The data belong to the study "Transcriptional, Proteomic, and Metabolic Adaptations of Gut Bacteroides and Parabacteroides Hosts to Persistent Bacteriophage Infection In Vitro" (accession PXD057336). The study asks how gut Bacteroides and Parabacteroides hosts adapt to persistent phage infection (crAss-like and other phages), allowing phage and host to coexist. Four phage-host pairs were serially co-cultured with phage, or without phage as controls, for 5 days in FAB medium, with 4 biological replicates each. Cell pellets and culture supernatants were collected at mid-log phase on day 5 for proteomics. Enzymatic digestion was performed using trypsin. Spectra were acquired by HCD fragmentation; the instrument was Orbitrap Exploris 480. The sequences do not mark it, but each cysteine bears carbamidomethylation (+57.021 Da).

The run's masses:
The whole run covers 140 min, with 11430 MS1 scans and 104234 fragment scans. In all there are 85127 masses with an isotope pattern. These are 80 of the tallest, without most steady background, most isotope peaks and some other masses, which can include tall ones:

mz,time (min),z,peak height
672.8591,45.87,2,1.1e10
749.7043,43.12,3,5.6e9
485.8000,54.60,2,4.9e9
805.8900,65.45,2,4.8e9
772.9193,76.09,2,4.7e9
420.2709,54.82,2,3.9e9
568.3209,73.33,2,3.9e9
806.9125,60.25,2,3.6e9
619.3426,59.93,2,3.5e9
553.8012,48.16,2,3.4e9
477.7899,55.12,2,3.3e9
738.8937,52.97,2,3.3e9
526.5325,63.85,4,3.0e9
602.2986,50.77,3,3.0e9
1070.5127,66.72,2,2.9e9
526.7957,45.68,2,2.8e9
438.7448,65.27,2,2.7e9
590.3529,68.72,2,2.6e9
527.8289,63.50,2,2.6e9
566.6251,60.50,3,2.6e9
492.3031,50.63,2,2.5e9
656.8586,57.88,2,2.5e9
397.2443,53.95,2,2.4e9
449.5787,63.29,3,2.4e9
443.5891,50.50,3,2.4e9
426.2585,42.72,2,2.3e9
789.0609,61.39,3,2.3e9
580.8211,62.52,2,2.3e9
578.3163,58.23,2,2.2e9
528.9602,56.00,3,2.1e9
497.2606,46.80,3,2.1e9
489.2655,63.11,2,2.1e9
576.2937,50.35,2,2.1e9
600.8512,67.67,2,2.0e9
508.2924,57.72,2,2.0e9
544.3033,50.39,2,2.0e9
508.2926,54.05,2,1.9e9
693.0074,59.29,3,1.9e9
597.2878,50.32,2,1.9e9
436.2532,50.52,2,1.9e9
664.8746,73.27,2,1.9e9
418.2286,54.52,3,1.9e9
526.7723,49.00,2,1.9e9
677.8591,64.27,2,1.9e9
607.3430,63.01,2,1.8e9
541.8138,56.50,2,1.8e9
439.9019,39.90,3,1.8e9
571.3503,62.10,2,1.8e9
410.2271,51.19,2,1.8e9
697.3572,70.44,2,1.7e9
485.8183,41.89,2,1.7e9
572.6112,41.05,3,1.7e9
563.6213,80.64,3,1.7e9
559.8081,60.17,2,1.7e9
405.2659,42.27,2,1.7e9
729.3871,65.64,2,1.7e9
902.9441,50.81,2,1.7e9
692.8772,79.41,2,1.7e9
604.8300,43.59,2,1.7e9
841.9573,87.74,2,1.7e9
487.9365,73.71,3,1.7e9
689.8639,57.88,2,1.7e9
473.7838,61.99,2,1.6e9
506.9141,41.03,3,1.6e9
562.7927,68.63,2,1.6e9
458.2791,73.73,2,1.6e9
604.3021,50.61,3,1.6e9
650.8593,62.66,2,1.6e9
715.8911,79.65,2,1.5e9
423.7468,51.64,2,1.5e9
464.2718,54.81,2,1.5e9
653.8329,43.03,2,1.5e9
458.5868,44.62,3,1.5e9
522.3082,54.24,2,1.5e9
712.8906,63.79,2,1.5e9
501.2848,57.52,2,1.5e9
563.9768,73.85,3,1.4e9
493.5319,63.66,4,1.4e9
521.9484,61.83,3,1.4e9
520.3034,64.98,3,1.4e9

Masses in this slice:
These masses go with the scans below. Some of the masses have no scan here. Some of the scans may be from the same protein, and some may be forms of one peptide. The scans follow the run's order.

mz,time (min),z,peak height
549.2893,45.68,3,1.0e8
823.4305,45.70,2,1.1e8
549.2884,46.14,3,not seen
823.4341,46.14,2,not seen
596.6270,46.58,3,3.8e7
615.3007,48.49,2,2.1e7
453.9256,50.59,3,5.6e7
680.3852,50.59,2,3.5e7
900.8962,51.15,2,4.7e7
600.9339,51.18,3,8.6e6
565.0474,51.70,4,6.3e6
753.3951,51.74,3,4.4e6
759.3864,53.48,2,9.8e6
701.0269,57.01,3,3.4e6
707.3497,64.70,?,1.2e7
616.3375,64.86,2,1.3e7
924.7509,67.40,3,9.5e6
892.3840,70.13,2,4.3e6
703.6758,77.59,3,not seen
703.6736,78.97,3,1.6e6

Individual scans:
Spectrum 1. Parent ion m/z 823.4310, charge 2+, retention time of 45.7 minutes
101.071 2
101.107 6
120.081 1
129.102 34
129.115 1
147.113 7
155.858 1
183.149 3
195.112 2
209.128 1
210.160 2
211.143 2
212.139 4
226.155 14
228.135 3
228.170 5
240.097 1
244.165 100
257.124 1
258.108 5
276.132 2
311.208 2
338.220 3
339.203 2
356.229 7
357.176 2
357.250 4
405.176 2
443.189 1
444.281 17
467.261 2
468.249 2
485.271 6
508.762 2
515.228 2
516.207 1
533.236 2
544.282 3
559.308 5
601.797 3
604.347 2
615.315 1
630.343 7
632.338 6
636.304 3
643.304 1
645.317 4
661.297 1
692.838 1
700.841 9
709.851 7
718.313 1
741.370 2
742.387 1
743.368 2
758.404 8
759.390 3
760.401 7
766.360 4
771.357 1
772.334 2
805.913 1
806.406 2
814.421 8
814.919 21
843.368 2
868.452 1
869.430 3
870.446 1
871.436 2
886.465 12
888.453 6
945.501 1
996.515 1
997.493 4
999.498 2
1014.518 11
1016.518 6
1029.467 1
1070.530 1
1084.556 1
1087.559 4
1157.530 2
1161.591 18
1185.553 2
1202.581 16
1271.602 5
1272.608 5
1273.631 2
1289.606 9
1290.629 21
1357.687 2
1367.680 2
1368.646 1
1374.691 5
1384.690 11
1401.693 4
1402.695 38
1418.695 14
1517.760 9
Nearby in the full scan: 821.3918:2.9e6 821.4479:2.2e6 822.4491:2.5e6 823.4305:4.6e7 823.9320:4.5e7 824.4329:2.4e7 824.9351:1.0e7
Candidate: KVQEFQQQADSLPK
Conf.: firm, 99%
Source protein: OmpH family outer membrane protein (DWX27_18275, A0AAQ0RRN4, Bacteroides intestinalis)
Fragment matches:
147.113	y1 +K
244.165	y2 +P
357.250	y3 +L
444.281	y4 +S
559.308	y5 +D
630.343	y6 +A
758.404	y7 +Q
886.465	y8 +Q
1014.518	y9 +Q
1161.591	y10 +F
1290.629	y11 +E
1418.695	y12 +Q
709.851	y12^2+
1517.760	y13 +V
759.390	y13^2+
228.170	b2 +KV
356.229	b3 +Q
485.271	b4 +E
632.338	b5 +F
760.401	b6 +Q
888.453	b7 +Q
1016.518	b8 +Q
508.762	b8^2+
1087.559	b9 +A
544.282	b9^2+
1202.581	b10 +D
601.797	b10^2+
1289.606	b11 +S
645.317	b11^2+
1402.695	b12 +L
129.102	y1-H2O
226.155	y2-H2O
741.370	y7-NH3
868.452	y8-H2O
869.430	y8-NH3
996.515	y9-H2O
997.493	y9-NH3
700.841	y12-H2O^2+
210.160	b2-H2O
211.143	b2-NH3
338.220	b3-H2O
339.203	b3-NH3
467.261	b4-H2O
468.249	b4-NH3
615.315	b5-NH3
742.387	b6-H2O
743.368	b6-NH3
870.446	b7-H2O
871.436	b7-NH3
999.498	b8-NH3
1070.530	b9-NH3
1185.553	b10-NH3
1271.602	b11-H2O
636.304	b11-H2O^2+
1384.690	b12-H2O
692.838	b12-H2O^2+
101.107	a1
604.347	a5
814.421	prec-H2O^2+
814.919	prec-NH3^2+
228.135	internal-VQ
240.097	internal-QE-H2O
257.124	internal-QQ
258.108	internal-QE
276.132	internal-FQ
357.176	internal-VQE
405.176	internal-QEF
443.189	internal-QQAD
533.236	internal-QEFQ
101.071	imm(Q)
120.081	imm(F)
1272.608	b11-H2O 13C

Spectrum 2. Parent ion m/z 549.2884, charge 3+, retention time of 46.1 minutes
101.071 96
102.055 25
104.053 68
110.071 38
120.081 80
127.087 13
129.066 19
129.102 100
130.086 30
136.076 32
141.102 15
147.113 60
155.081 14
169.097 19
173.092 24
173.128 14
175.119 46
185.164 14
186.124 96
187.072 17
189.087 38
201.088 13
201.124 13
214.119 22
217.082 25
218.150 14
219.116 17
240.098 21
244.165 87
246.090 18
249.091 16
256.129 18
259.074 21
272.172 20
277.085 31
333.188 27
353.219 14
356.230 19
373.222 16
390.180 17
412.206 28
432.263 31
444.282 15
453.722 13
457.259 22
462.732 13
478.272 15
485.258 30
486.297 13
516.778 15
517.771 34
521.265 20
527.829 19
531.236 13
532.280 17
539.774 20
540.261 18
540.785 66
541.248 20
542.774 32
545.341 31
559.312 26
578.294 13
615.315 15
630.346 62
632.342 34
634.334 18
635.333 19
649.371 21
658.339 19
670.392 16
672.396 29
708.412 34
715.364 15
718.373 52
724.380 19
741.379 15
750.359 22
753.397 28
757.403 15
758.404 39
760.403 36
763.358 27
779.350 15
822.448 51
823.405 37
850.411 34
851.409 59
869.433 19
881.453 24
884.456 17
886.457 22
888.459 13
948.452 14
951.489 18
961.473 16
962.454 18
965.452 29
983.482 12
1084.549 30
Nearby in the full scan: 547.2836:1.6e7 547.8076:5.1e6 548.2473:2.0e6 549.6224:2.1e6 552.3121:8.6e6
Same neutral mass as scan 1, at another charge and at about the same time. Shared peaks include scan 1's b7, y1, y2, y4, y5, y6, y7 and y8.
Candidate: KVQEFQQQADSLPK
Conf.: firm, 99%
Source protein: OmpH family outer membrane protein (DWX27_18275, A0AAQ0RRN4, Bacteroides intestinalis)
Fragment matches:
147.113	y1 +K
244.165	y2 +P
444.282	y4 +SL
559.312	y5 +D
630.346	y6 +A
758.404	y7 +Q
886.457	y8 +Q
356.230	b3 +KVQ
632.342	b5 +EF
760.403	b6 +Q
888.459	b7 +Q
129.102	y1-H2O
130.086	y1-NH3
741.379	y7-NH3
869.433	y8-NH3
615.315	b5-NH3
101.071	imm(Q)
102.055	imm(E)
120.081	imm(F)

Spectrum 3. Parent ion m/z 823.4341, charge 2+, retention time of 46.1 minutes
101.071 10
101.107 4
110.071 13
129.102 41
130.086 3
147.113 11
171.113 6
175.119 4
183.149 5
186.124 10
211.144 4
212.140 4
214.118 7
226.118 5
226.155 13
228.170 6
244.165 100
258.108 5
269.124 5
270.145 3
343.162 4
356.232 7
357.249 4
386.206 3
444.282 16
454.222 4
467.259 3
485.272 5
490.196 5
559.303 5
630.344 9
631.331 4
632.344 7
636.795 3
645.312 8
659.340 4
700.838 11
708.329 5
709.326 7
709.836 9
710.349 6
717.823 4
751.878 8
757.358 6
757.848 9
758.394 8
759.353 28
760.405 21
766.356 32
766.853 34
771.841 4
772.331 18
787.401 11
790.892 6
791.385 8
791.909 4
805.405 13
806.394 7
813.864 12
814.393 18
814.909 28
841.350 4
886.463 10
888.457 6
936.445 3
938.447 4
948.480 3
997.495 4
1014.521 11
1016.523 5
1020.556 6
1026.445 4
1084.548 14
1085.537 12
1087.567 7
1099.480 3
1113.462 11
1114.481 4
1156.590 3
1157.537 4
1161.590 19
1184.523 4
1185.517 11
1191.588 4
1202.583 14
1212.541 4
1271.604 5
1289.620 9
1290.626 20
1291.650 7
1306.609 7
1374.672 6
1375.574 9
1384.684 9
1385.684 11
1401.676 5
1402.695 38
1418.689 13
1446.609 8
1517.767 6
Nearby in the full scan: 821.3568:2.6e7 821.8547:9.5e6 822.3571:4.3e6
The same precursor as scan 1 and at about the same time. Recurring here: that scan's y6, y7, y8, y9, y10, y11, y12 and y13.
Candidate: KVQEFQQQADSLPK
Conf.: firm, 99%
Source protein: OmpH family outer membrane protein (DWX27_18275, A0AAQ0RRN4, Bacteroides intestinalis)
Fragment matches:
147.113	y1 +K
244.165	y2 +P
357.249	y3 +L
444.282	y4 +S
559.303	y5 +D
630.344	y6 +A
758.394	y7 +Q
886.463	y8 +Q
1014.521	y9 +Q
1161.590	y10 +F
1290.626	y11 +E
1418.689	y12 +Q
1517.767	y13 +V
228.170	b2 +KV
356.232	b3 +Q
485.272	b4 +E
632.344	b5 +F
760.405	b6 +Q
888.457	b7 +Q
1016.523	b8 +Q
1087.567	b9 +A
1202.583	b10 +D
1289.620	b11 +S
645.312	b11^2+
1402.695	b12 +L
129.102	y1-H2O
130.086	y1-NH3
226.155	y2-H2O
997.495	y9-NH3
1401.676	y12-NH3
700.838	y12-H2O^2+
211.144	b2-NH3
467.259	b4-H2O
1271.604	b11-H2O
636.795	b11-NH3^2+
1384.684	b12-H2O
1385.684	b12-NH3
101.107	a1
814.909	prec-NH3^2+
258.108	internal-QE
101.071	imm(Q)

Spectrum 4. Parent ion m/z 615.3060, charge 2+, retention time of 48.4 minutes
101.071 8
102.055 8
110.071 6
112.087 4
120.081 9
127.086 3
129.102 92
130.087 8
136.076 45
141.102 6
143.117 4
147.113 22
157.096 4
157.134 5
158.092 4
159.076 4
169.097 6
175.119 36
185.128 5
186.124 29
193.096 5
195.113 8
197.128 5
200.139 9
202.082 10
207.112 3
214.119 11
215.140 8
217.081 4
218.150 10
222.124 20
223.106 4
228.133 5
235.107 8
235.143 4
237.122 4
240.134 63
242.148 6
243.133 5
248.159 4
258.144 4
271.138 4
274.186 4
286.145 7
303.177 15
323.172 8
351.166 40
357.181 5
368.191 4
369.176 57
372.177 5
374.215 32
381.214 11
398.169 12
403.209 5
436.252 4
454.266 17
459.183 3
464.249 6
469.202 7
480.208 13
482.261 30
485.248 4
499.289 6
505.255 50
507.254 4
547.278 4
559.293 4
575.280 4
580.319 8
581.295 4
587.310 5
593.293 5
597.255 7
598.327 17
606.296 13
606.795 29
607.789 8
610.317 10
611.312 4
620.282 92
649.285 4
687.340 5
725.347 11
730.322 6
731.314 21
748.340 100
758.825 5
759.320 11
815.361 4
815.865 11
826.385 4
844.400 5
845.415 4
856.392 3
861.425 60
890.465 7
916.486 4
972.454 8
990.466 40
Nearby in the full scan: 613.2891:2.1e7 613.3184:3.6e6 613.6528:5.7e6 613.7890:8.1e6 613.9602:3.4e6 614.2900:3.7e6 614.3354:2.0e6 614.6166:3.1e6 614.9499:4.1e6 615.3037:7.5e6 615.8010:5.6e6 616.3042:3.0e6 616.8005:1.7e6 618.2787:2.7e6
Candidate: [-17.0265]-QKELQDMAQR
Conf.: good, 90%
Source protein: OmpH family outer membrane protein (DWX27_18275, A0AAQ0RRN4, Bacteroides intestinalis)
Fragment matches:
175.119	y1 +R
303.177	y2 +Q
374.215	y3 +A
505.255	y4 +M
620.282	y5 +D
748.340	y6 +Q
861.425	y7 +L
990.466	y8 +E
240.134	b2 +[-17.0265]-QK
369.176	b3 +E
482.261	b4 +L
610.317	b5 +Q
725.347	b6 +D
856.392	b7 +M
158.092	y1-NH3
730.322	y6-H2O
731.314	y6-NH3
844.400	y7-NH3
972.454	y8-H2O
222.124	b2-H2O
223.106	b2-NH3
351.166	b3-H2O
464.249	b4-H2O
593.293	b5-NH3
454.266	a4
606.296	prec-H2O^2+
215.140	internal-EL-CO
242.148	internal-LQ
243.133	internal-EL
258.144	internal-KE
499.289	internal-KELQ
101.071	imm(Q)
102.055	imm(E)
112.087	imm(R-NH3)

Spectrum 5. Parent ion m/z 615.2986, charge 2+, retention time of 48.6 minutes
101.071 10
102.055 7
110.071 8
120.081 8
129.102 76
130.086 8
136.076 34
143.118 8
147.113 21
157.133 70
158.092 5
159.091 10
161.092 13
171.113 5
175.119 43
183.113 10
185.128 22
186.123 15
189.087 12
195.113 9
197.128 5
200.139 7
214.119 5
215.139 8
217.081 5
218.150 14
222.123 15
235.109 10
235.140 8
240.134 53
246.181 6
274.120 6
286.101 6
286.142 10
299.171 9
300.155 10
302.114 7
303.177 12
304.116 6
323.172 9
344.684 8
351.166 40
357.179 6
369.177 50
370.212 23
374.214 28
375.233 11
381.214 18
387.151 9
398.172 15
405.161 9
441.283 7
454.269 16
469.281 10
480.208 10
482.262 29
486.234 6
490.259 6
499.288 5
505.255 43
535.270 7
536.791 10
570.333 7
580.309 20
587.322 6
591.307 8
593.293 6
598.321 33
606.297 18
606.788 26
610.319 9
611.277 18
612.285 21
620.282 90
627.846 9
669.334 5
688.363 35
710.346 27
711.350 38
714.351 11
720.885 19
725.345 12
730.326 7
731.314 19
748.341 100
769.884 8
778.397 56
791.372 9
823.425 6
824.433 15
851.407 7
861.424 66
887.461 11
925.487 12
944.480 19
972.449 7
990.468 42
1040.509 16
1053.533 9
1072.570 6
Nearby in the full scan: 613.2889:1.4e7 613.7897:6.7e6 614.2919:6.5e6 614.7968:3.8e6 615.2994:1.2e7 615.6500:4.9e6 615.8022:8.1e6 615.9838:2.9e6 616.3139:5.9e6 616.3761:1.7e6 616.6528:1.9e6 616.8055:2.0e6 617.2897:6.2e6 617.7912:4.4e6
Same precursor as scan 4 and at about the same time. The peaks in common include scan 4's y1, y2, y3, y4, y5, y6, y7 and y8.
Candidate: [-17.0265]-QKELQDMAQR
Conf.: firm, 99%
Source protein: OmpH family outer membrane protein (DWX27_18275, A0AAQ0RRN4, Bacteroides intestinalis)
Fragment matches:
175.119	y1 +R
303.177	y2 +Q
374.214	y3 +A
505.255	y4 +M
620.282	y5 +D
748.341	y6 +Q
861.424	y7 +L
990.468	y8 +E
240.134	b2 +[-17.0265]-QK
369.177	b3 +E
482.262	b4 +L
610.319	b5 +Q
725.345	b6 +D
158.092	y1-NH3
730.326	y6-H2O
731.314	y6-NH3
972.449	y8-H2O
222.123	b2-H2O
351.166	b3-H2O
593.293	b5-NH3
454.269	a4
606.297	prec-H2O^2+
606.788	prec-NH3^2+
357.179	internal-LQD
499.288	internal-KELQ
101.071	imm(Q)
102.055	imm(E)

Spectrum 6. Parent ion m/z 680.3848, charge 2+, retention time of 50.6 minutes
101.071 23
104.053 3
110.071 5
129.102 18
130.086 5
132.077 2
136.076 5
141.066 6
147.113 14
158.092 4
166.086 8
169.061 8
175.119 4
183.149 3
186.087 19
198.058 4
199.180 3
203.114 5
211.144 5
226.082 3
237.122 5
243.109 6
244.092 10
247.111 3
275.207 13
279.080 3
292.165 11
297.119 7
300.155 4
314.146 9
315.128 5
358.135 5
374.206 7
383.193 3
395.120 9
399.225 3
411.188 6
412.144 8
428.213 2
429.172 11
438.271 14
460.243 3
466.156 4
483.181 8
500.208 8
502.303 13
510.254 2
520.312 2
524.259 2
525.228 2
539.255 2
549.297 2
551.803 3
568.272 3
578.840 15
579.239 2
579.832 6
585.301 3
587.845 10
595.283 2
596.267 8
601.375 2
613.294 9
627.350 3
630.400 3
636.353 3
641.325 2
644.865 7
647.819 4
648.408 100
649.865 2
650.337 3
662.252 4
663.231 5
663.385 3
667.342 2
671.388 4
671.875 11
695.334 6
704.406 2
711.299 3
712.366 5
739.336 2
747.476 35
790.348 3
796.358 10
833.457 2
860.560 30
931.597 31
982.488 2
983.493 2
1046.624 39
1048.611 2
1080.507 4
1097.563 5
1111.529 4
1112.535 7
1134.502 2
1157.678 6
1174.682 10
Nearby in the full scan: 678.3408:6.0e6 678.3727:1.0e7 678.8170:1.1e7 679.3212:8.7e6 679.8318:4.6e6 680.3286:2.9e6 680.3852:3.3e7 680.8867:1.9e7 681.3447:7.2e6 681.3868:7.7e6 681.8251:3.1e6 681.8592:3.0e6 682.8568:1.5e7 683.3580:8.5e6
Candidate: ANQDALVPIYKK
Conf.: firm, 99%
Source protein: OmpH family outer membrane protein (DWX27_18275, A0AAQ0RRN4, Bacteroides intestinalis)
Fragment matches:
147.113	y1 +K
275.207	y2 +K
438.271	y3 +Y
648.408	y5 +PI
747.476	y6 +V
860.560	y7 +L
931.597	y8 +A
1046.624	y9 +D
1174.682	y10 +Q
587.845	y10^2+
644.865	y11^2+ +N
186.087	b2 +AN
314.146	b3 +Q
429.172	b4 +D
500.208	b5 +A
613.294	b6 +L
712.366	b7 +V
129.102	y1-H2O
130.086	y1-NH3
578.840	y10-H2O^2+
636.353	y11-NH3^2+
169.061	b2-NH3
297.119	b3-NH3
412.144	b4-NH3
483.181	b5-NH3
595.283	b6-H2O
596.267	b6-NH3
695.334	b7-NH3
158.092	a2
585.301	a6
671.875	prec-NH3^2+
183.149	internal-PI-CO
211.144	internal-PI
243.109	internal-NQ
244.092	internal-QD
292.165	internal-YK
300.155	internal-DAL
315.128	internal-QDA
358.135	internal-NQD
374.206	internal-PIY
399.225	internal-DALV
428.213	internal-QDAL
502.303	internal-PIYK
101.071	imm(Q)
136.076	imm(Y)

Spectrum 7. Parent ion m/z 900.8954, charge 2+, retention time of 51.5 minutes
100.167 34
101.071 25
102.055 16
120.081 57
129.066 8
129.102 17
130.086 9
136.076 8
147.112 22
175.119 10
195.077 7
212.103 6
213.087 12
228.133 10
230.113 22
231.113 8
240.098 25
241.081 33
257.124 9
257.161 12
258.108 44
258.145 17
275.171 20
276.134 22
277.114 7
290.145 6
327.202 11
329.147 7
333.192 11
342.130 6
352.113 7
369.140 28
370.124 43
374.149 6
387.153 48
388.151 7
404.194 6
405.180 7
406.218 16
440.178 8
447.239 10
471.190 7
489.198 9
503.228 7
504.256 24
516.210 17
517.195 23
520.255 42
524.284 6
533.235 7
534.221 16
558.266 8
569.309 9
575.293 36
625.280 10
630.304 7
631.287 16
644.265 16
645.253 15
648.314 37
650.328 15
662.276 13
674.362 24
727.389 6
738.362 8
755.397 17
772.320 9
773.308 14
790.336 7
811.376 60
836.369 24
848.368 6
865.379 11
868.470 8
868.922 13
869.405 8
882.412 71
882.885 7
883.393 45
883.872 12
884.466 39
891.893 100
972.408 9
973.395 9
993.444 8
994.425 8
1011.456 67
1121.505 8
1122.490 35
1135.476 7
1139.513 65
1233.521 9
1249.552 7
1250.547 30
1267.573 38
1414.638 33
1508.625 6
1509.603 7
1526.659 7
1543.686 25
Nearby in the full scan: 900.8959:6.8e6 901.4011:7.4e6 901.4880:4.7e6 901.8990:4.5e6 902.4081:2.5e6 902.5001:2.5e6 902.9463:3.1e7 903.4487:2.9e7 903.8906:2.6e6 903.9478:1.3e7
Candidate: QEEFQQEAYQNMQK
Conf.: firm, 99%
Source protein: OmpH family outer membrane protein (DWX27_18275, A0AAQ0RRN4, Bacteroides intestinalis)
Fragment matches:
147.112	y1 +K
275.171	y2 +Q
520.255	y4 +NM
648.314	y5 +Q
811.376	y6 +Y
882.412	y7 +A
1011.456	y8 +E
1139.513	y9 +Q
1267.573	y10 +Q
1414.638	y11 +F
1543.686	y12 +E
258.108	b2 +QE
387.153	b3 +E
534.221	b4 +F
662.276	b5 +Q
790.336	b6 +Q
129.102	y1-H2O
130.086	y1-NH3
257.161	y2-H2O
258.145	y2-NH3
503.228	y4-NH3
631.287	y5-NH3
865.379	y7-NH3
993.444	y8-H2O
994.425	y8-NH3
1121.505	y9-H2O
1122.490	y9-NH3
1249.552	y10-H2O
1250.547	y10-NH3
625.280	y10-H2O^2+
1526.659	y12-NH3
240.098	b2-H2O
241.081	b2-NH3
369.140	b3-H2O
370.124	b3-NH3
516.210	b4-H2O
517.195	b4-NH3
644.265	b5-H2O
645.253	b5-NH3
772.320	b6-H2O
773.308	b6-NH3
972.408	b8-H2O
973.395	b8-NH3
1135.476	b9-H2O
1508.625	b12-H2O
1509.603	b12-NH3
101.071	a1
230.113	a2
891.893	prec-H2O^2+
257.124	internal-QQ
276.134	internal-FQ
329.147	internal-QEA
374.149	internal-QNM
404.194	internal-FQQ
405.180	internal-EFQ
533.235	internal-EFQQ
102.055	imm(E)
120.081	imm(F)
136.076	imm(Y)

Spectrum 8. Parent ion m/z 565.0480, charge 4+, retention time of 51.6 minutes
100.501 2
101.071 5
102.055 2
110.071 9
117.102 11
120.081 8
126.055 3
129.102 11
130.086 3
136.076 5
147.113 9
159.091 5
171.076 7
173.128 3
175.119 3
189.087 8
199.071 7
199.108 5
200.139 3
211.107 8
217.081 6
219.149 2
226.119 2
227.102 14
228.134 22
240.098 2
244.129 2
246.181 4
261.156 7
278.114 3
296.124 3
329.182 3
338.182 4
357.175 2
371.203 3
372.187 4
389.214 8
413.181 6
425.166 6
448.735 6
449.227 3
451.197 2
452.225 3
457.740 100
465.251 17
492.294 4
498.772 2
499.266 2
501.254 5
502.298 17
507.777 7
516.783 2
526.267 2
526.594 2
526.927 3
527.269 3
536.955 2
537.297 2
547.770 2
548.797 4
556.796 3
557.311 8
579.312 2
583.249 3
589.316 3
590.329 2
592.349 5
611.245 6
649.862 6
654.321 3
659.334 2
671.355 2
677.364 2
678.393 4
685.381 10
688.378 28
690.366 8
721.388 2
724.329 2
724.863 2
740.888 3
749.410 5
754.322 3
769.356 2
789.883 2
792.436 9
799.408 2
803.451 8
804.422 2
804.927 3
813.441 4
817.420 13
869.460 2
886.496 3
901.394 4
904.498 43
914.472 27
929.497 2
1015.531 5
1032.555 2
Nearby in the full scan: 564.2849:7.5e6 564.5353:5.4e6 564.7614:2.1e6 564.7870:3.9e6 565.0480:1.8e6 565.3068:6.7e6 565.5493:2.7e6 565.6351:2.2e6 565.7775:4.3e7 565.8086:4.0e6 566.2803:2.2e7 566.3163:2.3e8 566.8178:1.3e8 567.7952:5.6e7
Candidate: VQEFQQQADSLPKNIAERR
Conf.: firm, 99%
Source protein: OmpH family outer membrane protein (DWX27_18275, A0AAQ0RRN4, Bacteroides intestinalis)
Fragment matches:
175.119	y1 +R
492.294	y8^2+
592.349	y10^2+ +SL
649.862	y11^2+ +D
685.381	y12^2+ +A
749.410	y13^2+ +Q
813.441	y14^2+ +Q
1015.531	y17^2+ +EFQ
228.134	b2 +VQ
357.175	b3 +E
371.203	y6-NH3^2+
804.927	y14-NH3^2+
211.107	b2-NH3
200.139	a2
329.182	a3
101.071	imm(Q)
102.055	imm(E)
120.081	imm(F)
Likely interfering peptide: ESPEWLQNK (2+), giving y1 147.113, b2 217.081, y2 261.156, y3 389.214, y4 502.298, y5 688.378, y6 817.420, y7 914.472

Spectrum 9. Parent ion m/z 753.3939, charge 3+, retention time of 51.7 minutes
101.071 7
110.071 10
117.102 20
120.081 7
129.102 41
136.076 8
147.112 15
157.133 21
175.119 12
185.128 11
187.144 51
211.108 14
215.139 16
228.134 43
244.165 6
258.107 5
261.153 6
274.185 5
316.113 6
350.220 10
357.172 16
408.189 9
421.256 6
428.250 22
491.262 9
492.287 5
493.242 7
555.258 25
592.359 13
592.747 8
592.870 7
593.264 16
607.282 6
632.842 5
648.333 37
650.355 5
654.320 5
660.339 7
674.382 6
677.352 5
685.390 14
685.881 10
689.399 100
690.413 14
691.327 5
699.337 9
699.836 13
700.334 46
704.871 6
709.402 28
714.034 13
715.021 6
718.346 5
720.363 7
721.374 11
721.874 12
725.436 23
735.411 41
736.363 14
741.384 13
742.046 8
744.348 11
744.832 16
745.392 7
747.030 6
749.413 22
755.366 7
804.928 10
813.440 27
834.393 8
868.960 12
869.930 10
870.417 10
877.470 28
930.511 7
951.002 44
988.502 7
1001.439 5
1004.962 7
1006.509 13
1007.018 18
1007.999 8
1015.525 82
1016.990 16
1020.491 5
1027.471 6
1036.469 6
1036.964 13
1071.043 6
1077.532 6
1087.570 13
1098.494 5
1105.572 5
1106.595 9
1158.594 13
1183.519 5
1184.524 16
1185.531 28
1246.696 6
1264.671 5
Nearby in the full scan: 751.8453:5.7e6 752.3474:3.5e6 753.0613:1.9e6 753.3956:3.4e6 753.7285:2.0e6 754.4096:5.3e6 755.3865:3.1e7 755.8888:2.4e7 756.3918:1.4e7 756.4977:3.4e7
Candidate: VQEFQQQADSLPKNIAERR selected as M+1
Conf.: firm, 99%
Source protein: OmpH family outer membrane protein (DWX27_18275, A0AAQ0RRN4, Bacteroides intestinalis)
Fragment matches:
175.119	y1 +R
492.287	y8^2+
749.413	y13^2+
813.440	y14^2+ +Q
877.470	y15^2+ +Q
951.002	y16^2+ +F
1015.525	y17^2+ +E
677.352	y17^3+
228.134	b2 +VQ
357.172	b3 +E
804.928	y14-NH3^2+
868.960	y15-NH3^2+
1006.509	y17-H2O^2+
1007.018	y17-NH3^2+
1071.043	y18-NH3^2+
211.108	b2-NH3
870.417	b7-H2O
101.071	imm(Q)
120.081	imm(F)

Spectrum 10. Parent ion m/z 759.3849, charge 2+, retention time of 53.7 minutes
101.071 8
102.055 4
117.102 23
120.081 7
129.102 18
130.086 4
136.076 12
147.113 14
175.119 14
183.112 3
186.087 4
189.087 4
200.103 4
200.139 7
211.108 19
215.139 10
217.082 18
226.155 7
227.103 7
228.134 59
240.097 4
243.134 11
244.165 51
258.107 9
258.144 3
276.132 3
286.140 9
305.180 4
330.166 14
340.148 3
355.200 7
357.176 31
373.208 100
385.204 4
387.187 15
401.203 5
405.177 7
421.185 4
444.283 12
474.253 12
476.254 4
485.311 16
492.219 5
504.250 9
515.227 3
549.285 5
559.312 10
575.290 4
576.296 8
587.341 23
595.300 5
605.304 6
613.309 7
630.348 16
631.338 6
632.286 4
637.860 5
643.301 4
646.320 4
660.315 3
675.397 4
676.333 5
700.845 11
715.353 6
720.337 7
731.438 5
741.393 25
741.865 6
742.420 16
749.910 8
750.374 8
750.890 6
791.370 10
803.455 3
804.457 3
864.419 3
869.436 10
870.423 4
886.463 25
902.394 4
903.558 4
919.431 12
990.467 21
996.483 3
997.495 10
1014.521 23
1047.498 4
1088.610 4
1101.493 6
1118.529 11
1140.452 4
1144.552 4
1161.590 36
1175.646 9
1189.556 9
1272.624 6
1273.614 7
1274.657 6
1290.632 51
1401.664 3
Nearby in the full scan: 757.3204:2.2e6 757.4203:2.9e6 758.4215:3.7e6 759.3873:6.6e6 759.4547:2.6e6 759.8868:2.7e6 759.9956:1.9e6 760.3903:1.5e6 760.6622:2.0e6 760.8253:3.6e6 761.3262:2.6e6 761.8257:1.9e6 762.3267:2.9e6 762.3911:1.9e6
Against scan 2, this peptide measures about 128.09 Da lighter. The peaks in common include scan 2's y1, y2, y4, y5, y6 and y8. Moved by the same mass: that scan's b3 to 228.134 (b2 here), b5 to 504.250 (b4 here).
Candidate: VQEFQQQADSLPK
Conf.: firm, 99%
Source protein: OmpH family outer membrane protein (DWX27_18275, A0AAQ0RRN4, Bacteroides intestinalis)
Fragment matches:
147.113	y1 +K
244.165	y2 +P
444.283	y4 +SL
559.312	y5 +D
630.348	y6 +A
886.463	y8 +QQ
1014.521	y9 +Q
1161.590	y10 +F
1290.632	y11 +E
228.134	b2 +VQ
357.176	b3 +E
504.250	b4 +F
129.102	y1-H2O
130.086	y1-NH3
226.155	y2-H2O
869.436	y8-NH3
997.495	y9-NH3
1272.624	y11-H2O
1273.614	y11-NH3
1401.664	y12-NH3
700.845	y12-H2O^2+
211.108	b2-NH3
340.148	b3-NH3
200.139	a2
750.374	prec-H2O^2+
200.103	internal-QA
240.097	internal-QE-H2O
258.107	internal-QE
276.132	internal-FQ
387.187	internal-ADSL
405.177	internal-QEF
101.071	imm(Q)
102.055	imm(E)
120.081	imm(F)
Likely interfering peptide: SELAQAQADLANCK (2+), giving b2 217.082, b3 330.166, b4 401.203, y3 421.185, y5 605.304, y6 720.337, y7 791.370, y8 919.431, y9 990.467, y10 1118.529, y11 1189.556

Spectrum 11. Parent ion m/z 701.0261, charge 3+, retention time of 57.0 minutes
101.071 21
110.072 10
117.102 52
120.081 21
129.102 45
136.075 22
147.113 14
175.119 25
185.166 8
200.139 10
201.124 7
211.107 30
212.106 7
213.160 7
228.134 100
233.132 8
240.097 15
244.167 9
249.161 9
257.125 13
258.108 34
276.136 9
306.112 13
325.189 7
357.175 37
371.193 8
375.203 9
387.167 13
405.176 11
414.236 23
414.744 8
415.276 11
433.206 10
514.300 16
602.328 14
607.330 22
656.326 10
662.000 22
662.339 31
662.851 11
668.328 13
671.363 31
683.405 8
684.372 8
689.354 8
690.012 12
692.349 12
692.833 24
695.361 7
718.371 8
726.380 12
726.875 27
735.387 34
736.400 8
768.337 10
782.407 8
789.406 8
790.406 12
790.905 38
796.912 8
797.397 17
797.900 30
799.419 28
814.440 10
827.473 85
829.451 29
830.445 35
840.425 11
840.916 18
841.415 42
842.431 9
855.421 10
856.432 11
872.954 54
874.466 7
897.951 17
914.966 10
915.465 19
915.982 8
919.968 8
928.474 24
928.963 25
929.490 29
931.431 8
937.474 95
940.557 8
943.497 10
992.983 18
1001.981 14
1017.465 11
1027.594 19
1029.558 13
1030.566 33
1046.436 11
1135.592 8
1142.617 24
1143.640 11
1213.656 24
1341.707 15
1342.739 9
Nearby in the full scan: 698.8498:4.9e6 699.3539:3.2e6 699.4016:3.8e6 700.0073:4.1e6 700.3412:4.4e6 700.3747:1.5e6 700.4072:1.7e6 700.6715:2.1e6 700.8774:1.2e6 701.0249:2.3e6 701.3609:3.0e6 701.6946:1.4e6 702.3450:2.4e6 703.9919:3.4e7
Relative to scan 8, this peptide measures about 156.11 Da lighter. Recurring here: that scan's b2, b3 and y1. Moved by the same mass, divided by the ion's charge: that scan's y8^2+ to 414.236 (y7^2+ here), y10^2+ to 514.300 (y9^2+ here), y12^2+ to 607.330 (y11^2+ here), y13^2+ to 671.363 (y12^2+ here), y14^2+ to 735.387 (y13^2+ here).
Candidate: VQEFQQQADSLPKNIAER
Conf.: firm, 99%
Source protein: OmpH family outer membrane protein (DWX27_18275, A0AAQ0RRN4, Bacteroides intestinalis)
Fragment matches:
175.119	y1 +R
375.203	y3 +AE
602.328	y5 +NI
827.473	y7 +PK
414.236	y7^2+
940.557	y8 +L
1027.594	y9 +S
514.300	y9^2+
1142.617	y10 +D
1213.656	y11 +A
607.330	y11^2+
1341.707	y12 +Q
671.363	y12^2+
735.387	y13^2+ +Q
799.419	y14^2+ +Q
872.954	y15^2+ +F
937.474	y16^2+ +E
228.134	b2 +VQ
357.175	b3 +E
662.851	y12-NH3^2+
726.380	y13-H2O^2+
726.875	y13-NH3^2+
790.406	y14-H2O^2+
790.905	y14-NH3^2+
928.474	y16-H2O^2+
928.963	y16-NH3^2+
992.983	y17-NH3^2+
211.107	b2-NH3
855.421	b15-NH3^2+
200.139	a2
201.124	internal-SL
240.097	internal-QE-H2O
257.125	internal-QQ
258.108	internal-QE
276.136	internal-FQ
387.167	internal-QEF-H2O
405.176	internal-QEF
101.071	imm(Q)
120.081	imm(F)

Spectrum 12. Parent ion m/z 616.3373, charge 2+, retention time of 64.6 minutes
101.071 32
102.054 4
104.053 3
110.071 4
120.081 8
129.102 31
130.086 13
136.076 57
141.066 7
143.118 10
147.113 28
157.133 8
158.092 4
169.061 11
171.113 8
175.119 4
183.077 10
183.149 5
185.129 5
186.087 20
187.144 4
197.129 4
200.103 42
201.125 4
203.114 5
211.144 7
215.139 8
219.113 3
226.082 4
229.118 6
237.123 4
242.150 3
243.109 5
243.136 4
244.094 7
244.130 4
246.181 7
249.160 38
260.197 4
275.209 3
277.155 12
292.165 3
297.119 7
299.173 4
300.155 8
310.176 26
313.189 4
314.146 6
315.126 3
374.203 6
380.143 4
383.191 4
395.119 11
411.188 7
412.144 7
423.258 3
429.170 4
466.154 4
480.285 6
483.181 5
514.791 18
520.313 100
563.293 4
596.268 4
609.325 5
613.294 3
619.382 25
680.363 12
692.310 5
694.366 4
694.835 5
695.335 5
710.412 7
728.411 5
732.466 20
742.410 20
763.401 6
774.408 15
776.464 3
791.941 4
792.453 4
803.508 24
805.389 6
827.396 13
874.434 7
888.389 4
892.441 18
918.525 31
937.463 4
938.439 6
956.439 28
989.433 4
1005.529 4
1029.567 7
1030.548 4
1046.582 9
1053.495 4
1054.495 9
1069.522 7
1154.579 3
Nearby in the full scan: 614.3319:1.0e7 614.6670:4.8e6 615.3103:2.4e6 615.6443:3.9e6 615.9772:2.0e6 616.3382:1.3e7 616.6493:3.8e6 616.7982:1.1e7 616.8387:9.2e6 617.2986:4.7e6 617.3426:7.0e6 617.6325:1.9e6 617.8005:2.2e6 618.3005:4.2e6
Against scan 6, the neutral mass is about 128.10 Da lighter. Recurring here: scan 6's b2, b3, b4, b6 and y1. Moved by the same mass: that scan's y3 to 310.176 (y2 here), y5 to 520.313 (y4 here), y6 to 619.382 (y5 here), y7 to 732.466 (y6 here), y8 to 803.508 (y7 here).
Candidate: ANQDALVPIYK
Conf.: firm, 99%
Source protein: OmpH family outer membrane protein (DWX27_18275, A0AAQ0RRN4, Bacteroides intestinalis)
Fragment matches:
147.113	y1 +K
310.176	y2 +Y
423.258	y3 +I
520.313	y4 +P
619.382	y5 +V
732.466	y6 +L
803.508	y7 +A
918.525	y8 +D
1046.582	y9 +Q
186.087	b2 +AN
314.146	b3 +Q
429.170	b4 +D
613.294	b6 +AL
129.102	y1-H2O
130.086	y1-NH3
292.165	y2-H2O
1029.567	y9-NH3
514.791	y9-H2O^2+
169.061	b2-NH3
297.119	b3-NH3
412.144	b4-NH3
483.181	b5-NH3
596.268	b6-NH3
695.335	b7-NH3
158.092	a2
157.133	internal-AL-CO
183.149	internal-PI-CO
185.129	internal-AL
197.129	internal-VP
211.144	internal-PI
243.109	internal-NQ
244.094	internal-QD
300.155	internal-DAL
101.071	imm(Q)
136.076	imm(Y)
Likely interfering peptide: YLEM[+15.9949]AEGYIK (2+), giving y2 260.197, b2 277.155, y5 609.325, y6 680.363, y7 827.396, y8 956.439, y9 1069.522

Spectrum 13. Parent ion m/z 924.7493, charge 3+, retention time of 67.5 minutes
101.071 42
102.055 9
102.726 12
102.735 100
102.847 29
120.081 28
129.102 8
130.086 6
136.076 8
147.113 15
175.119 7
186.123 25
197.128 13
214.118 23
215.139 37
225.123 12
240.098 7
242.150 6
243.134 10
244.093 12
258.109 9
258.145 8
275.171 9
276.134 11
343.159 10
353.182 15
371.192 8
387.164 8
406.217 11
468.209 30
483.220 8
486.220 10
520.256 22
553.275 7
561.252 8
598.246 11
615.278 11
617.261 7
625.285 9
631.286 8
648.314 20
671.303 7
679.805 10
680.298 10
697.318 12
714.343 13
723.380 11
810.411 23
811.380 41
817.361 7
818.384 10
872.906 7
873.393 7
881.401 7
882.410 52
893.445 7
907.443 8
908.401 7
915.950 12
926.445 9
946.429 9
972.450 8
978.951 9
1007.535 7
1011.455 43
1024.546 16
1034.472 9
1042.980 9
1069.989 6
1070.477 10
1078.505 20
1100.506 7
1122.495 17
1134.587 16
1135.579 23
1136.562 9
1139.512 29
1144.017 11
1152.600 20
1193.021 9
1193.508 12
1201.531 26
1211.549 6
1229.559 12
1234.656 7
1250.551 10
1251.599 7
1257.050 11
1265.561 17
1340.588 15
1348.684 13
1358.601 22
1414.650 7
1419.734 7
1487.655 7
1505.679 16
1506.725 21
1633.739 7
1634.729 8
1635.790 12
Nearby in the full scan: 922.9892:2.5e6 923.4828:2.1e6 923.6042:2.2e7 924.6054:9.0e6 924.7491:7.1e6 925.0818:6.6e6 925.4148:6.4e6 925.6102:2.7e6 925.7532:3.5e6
Against scan 7, the neutral mass is about 971.45 Da heavier. Shared peaks include scan 7's y2, y4, y5, y6, y7, y8, y9 and y11. Moved by the same mass: scan 7's b2 to 1229.559 (b10 here), b3 to 1358.601 (b11 here), b4 to 1505.679 (b12 here), b5 to 1633.739 (b13 here).
Candidate: ELQDMAQRQEEFQQEAYQNMQK
Conf.: firm, 99%
Source protein: OmpH family outer membrane protein (DWX27_18275, A0AAQ0RRN4, Bacteroides intestinalis)
Fragment matches:
147.113	y1 +K
275.171	y2 +Q
406.217	y3 +M
520.256	y4 +N
648.314	y5 +Q
811.380	y6 +Y
882.410	y7 +A
1011.455	y8 +E
1139.512	y9 +Q
1414.650	y11 +FQ
978.951	y15^2+
1042.980	y16^2+ +Q
1078.505	y17^2+ +A
1144.017	y18^2+ +M
1201.531	y19^2+ +D
1265.561	y20^2+ +Q
243.134	b2 +EL
371.192	b3 +Q
486.220	b4 +D
617.261	b5 +M
972.450	b8 +AQR
1100.506	b9 +Q
1229.559	b10 +E
615.278	b10^2+
1358.601	b11 +E
679.805	b11^2+
1505.679	b12 +F
1633.739	b13 +Q
817.361	b13^2+
881.401	b14^2+ +Q
129.102	y1-H2O
130.086	y1-NH3
258.145	y2-NH3
631.286	y5-NH3
1122.495	y9-NH3
561.252	y9-H2O^2+
1250.551	y10-NH3
625.285	y10-H2O^2+
1034.472	y16-NH3^2+
1069.989	y17-NH3^2+
1193.021	y19-NH3^2+
1257.050	y20-NH3^2+
225.123	b2-H2O
353.182	b3-H2O
468.209	b4-H2O
1211.549	b10-H2O
1340.588	b11-H2O
671.303	b11-NH3^2+
1487.655	b12-H2O
102.055	a1
215.139	a2
240.098	internal-QE-H2O
242.150	internal-LQ
244.093	internal-QD
258.109	internal-QE
276.134	internal-FQ
101.071	imm(Q)
120.081	imm(F)
136.076	imm(Y)
1634.729	b13 13C

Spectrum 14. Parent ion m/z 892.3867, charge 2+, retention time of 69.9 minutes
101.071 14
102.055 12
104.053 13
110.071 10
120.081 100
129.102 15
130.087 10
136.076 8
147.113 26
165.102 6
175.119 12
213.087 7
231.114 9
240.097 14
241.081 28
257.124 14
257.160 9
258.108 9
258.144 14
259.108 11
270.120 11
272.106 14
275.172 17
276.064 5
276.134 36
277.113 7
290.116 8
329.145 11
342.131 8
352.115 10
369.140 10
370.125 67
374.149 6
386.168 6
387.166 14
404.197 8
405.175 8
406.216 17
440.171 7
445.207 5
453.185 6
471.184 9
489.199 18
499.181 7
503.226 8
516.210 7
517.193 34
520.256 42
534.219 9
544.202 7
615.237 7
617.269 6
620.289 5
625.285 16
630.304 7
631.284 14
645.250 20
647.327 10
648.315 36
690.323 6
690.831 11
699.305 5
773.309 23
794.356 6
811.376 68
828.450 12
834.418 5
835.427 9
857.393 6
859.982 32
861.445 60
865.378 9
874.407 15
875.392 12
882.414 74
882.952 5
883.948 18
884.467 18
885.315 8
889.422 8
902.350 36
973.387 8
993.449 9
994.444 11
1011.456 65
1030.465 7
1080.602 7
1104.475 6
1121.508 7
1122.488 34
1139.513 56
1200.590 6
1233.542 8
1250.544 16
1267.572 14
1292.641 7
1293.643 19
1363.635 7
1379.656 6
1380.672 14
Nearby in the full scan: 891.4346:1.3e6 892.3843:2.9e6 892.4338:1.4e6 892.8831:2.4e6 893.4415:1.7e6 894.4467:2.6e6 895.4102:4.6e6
Against scan 7, this peptide measures about 17.02 Da lighter. Shared peaks include that scan's y2, y4, y5, y6, y7, y8, y9 and y10. Shifted by that mass: scan 7's b4 to 517.193, b5 to 645.250, b6 to 773.309.
Candidate: [-17.0265]-QEEFQQEAYQNMQK
Conf.: firm, 99%
Source protein: OmpH family outer membrane protein (DWX27_18275, A0AAQ0RRN4, Bacteroides intestinalis)
Fragment matches:
147.113	y1 +K
275.172	y2 +Q
406.216	y3 +M
520.256	y4 +N
648.315	y5 +Q
811.376	y6 +Y
882.414	y7 +A
1011.456	y8 +E
1139.513	y9 +Q
1267.572	y10 +Q
241.081	b2 +[-17.0265]-QE
370.125	b3 +E
517.193	b4 +F
645.250	b5 +Q
773.309	b6 +Q
902.350	b7 +E
973.387	b8 +A
129.102	y1-H2O
130.087	y1-NH3
257.160	y2-H2O
258.144	y2-NH3
503.226	y4-NH3
631.284	y5-NH3
794.356	y6-NH3
993.449	y8-H2O
1121.508	y9-H2O
1122.488	y9-NH3
1250.544	y10-NH3
625.285	y10-H2O^2+
699.305	y11-NH3^2+
352.115	b3-H2O
499.181	b4-H2O
213.087	a2
342.131	a3
489.199	a4
240.097	internal-QE-H2O
257.124	internal-QQ
258.108	internal-QE
276.134	internal-FQ
329.145	internal-QEA
374.149	internal-QNM
386.168	internal-QQE
387.166	internal-EFQ-H2O
405.175	internal-EFQ
534.219	internal-EEFQ
101.071	imm(Q)
102.055	imm(E)
104.053	imm(M)
120.081	imm(F)
136.076	imm(Y)
994.444	y8-H2O 13C

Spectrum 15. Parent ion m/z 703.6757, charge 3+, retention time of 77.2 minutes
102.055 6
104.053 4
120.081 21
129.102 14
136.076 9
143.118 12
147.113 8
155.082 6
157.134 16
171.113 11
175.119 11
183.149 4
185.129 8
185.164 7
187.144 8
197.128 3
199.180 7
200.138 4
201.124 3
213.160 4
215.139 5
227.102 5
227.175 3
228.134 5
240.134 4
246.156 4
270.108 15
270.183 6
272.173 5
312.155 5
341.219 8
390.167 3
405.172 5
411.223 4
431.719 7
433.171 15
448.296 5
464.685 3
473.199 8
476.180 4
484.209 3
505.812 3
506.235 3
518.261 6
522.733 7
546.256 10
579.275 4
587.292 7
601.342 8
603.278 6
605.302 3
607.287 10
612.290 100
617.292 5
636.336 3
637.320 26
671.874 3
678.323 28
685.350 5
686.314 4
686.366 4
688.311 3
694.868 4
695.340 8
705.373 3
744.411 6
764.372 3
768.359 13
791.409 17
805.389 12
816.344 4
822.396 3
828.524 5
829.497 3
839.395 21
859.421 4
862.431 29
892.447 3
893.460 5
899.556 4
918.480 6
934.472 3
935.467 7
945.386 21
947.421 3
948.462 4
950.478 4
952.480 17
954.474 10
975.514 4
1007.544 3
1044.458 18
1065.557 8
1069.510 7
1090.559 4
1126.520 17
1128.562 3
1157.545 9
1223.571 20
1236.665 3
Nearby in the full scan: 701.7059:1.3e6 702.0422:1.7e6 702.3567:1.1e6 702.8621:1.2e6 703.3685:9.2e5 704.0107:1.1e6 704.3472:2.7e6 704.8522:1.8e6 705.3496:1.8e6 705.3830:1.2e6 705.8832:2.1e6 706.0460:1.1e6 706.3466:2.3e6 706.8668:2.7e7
Candidate: FAHMNSQEVIIAMPEYTK
Conf.: firm, 99%
Source protein: OmpH family outer membrane protein (DWX27_18275, A0AAQ0RRN4, Bacteroides intestinalis)
Fragment matches:
147.113	y1 +K
411.223	y3 +YT
637.320	y5 +PE
768.359	y6 +M
839.395	y7 +A
952.480	y8 +I
1065.557	y9 +I
816.344	b7
945.386	b8 +E
473.199	b8^2+
1044.458	b9 +V
522.733	b9^2+
1157.545	b10 +I
579.275	b10^2+
129.102	y1-H2O
934.472	y8-H2O
464.685	b8-NH3^2+
390.167	internal-PEY
102.055	imm(E)
104.053	imm(M)
120.081	imm(F)
136.076	imm(Y)
Likely interfering peptide: ALPGDYIATMEAR (2+), giving y1 175.119, b2 185.129, y2 246.156, y4 506.235, y5 607.287, b6 617.292, y6 678.323, y7 791.409, y8 954.474, y10 1126.520, y11 1223.571

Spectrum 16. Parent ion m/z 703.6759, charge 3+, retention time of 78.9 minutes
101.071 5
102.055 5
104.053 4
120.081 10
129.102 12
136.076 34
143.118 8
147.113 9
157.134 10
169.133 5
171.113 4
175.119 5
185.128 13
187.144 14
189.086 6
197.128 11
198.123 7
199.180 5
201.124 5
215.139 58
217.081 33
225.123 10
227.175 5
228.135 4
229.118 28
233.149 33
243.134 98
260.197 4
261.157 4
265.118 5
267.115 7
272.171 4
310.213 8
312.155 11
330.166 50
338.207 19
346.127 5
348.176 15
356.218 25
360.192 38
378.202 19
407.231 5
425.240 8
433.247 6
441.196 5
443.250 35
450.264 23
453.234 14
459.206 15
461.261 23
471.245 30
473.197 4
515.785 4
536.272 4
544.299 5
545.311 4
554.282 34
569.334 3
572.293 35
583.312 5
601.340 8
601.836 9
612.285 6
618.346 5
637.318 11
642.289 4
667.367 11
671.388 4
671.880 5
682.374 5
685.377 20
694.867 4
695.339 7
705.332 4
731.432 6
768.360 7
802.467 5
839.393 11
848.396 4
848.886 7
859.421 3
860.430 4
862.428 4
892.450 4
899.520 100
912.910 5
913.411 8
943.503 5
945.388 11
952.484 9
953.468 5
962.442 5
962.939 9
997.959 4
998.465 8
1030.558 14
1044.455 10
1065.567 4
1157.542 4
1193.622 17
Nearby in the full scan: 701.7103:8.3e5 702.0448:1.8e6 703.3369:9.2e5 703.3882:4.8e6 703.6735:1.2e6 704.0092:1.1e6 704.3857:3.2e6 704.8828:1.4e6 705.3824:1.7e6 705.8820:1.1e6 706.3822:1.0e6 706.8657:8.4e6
Same precursor as scan 15, but 2 min later. The peaks in common include scan 15's b9, b10, y1, y5, y6, y7, y8 and y9.
Candidate: FAHMNSQEVIIAMPEYTK
Conf.: good, 90%
Source protein: OmpH family outer membrane protein (DWX27_18275, A0AAQ0RRN4, Bacteroides intestinalis)
Fragment matches:
147.113	y1 +K
637.318	y5
768.360	y6 +M
839.393	y7 +A
952.484	y8 +I
1065.567	y9 +I
945.388	b8
473.197	b8^2+
1044.455	b9 +V
1157.542	b10 +I
129.102	y1-H2O
101.071	imm(Q)
102.055	imm(E)
104.053	imm(M)
120.081	imm(F)
136.076	imm(Y)
Likely interfering peptide: LTYMPAITEAVAK (2+), giving b2 215.139, b3 378.202, y6 618.346, y7 731.432, y8 802.467, y9 899.520, y10 1030.558, y11 1193.622

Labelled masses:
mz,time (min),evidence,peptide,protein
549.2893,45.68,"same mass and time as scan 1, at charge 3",KVQEFQQQADSLPK,OmpH family outer membrane protein (A0AAQ0RRN4)
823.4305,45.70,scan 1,KVQEFQQQADSLPK,OmpH family outer membrane protein (A0AAQ0RRN4)
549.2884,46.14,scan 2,KVQEFQQQADSLPK,OmpH family outer membrane protein (A0AAQ0RRN4)
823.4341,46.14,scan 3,KVQEFQQQADSLPK,OmpH family outer membrane protein (A0AAQ0RRN4)
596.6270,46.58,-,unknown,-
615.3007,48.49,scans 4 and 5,[-17.0265]-QKELQDMAQR,OmpH family outer membrane protein (A0AAQ0RRN4)
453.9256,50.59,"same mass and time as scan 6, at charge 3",ANQDALVPIYKK,OmpH family outer membrane protein (A0AAQ0RRN4)
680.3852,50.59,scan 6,ANQDALVPIYKK,OmpH family outer membrane protein (A0AAQ0RRN4)
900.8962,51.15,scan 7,QEEFQQEAYQNMQK,OmpH family outer membrane protein (A0AAQ0RRN4)
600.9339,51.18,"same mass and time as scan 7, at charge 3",QEEFQQEAYQNMQK,OmpH family outer membrane protein (A0AAQ0RRN4)
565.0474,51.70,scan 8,VQEFQQQADSLPKNIAERR,OmpH family outer membrane protein (A0AAQ0RRN4)
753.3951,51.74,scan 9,VQEFQQQADSLPKNIAERR selected as M+1,OmpH family outer membrane protein (A0AAQ0RRN4)
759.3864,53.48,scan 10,VQEFQQQADSLPK,OmpH family outer membrane protein (A0AAQ0RRN4)
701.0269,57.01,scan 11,VQEFQQQADSLPKNIAER,OmpH family outer membrane protein (A0AAQ0RRN4)
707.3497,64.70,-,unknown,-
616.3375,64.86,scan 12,ANQDALVPIYK,OmpH family outer membrane protein (A0AAQ0RRN4)
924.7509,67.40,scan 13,ELQDMAQRQEEFQQEAYQNMQK,OmpH family outer membrane protein (A0AAQ0RRN4)
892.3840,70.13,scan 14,[-17.0265]-QEEFQQEAYQNMQK,OmpH family outer membrane protein (A0AAQ0RRN4)
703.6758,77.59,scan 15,FAHMNSQEVIIAMPEYTK,OmpH family outer membrane protein (A0AAQ0RRN4)
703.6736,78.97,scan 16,FAHMNSQEVIIAMPEYTK,OmpH family outer membrane protein (A0AAQ0RRN4)

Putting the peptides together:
- Scans 1, 2, 3, 4, 5, 6, 7, 8, 9, 10, 11, 12, 13, 14, 15 and 16: 10 peptides of OmpH family outer membrane protein (DWX27_18275, A0AAQ0RRN4, Bacteroides intestinalis). These scans cover residues 23-40 and 66-121 of its 167 residues.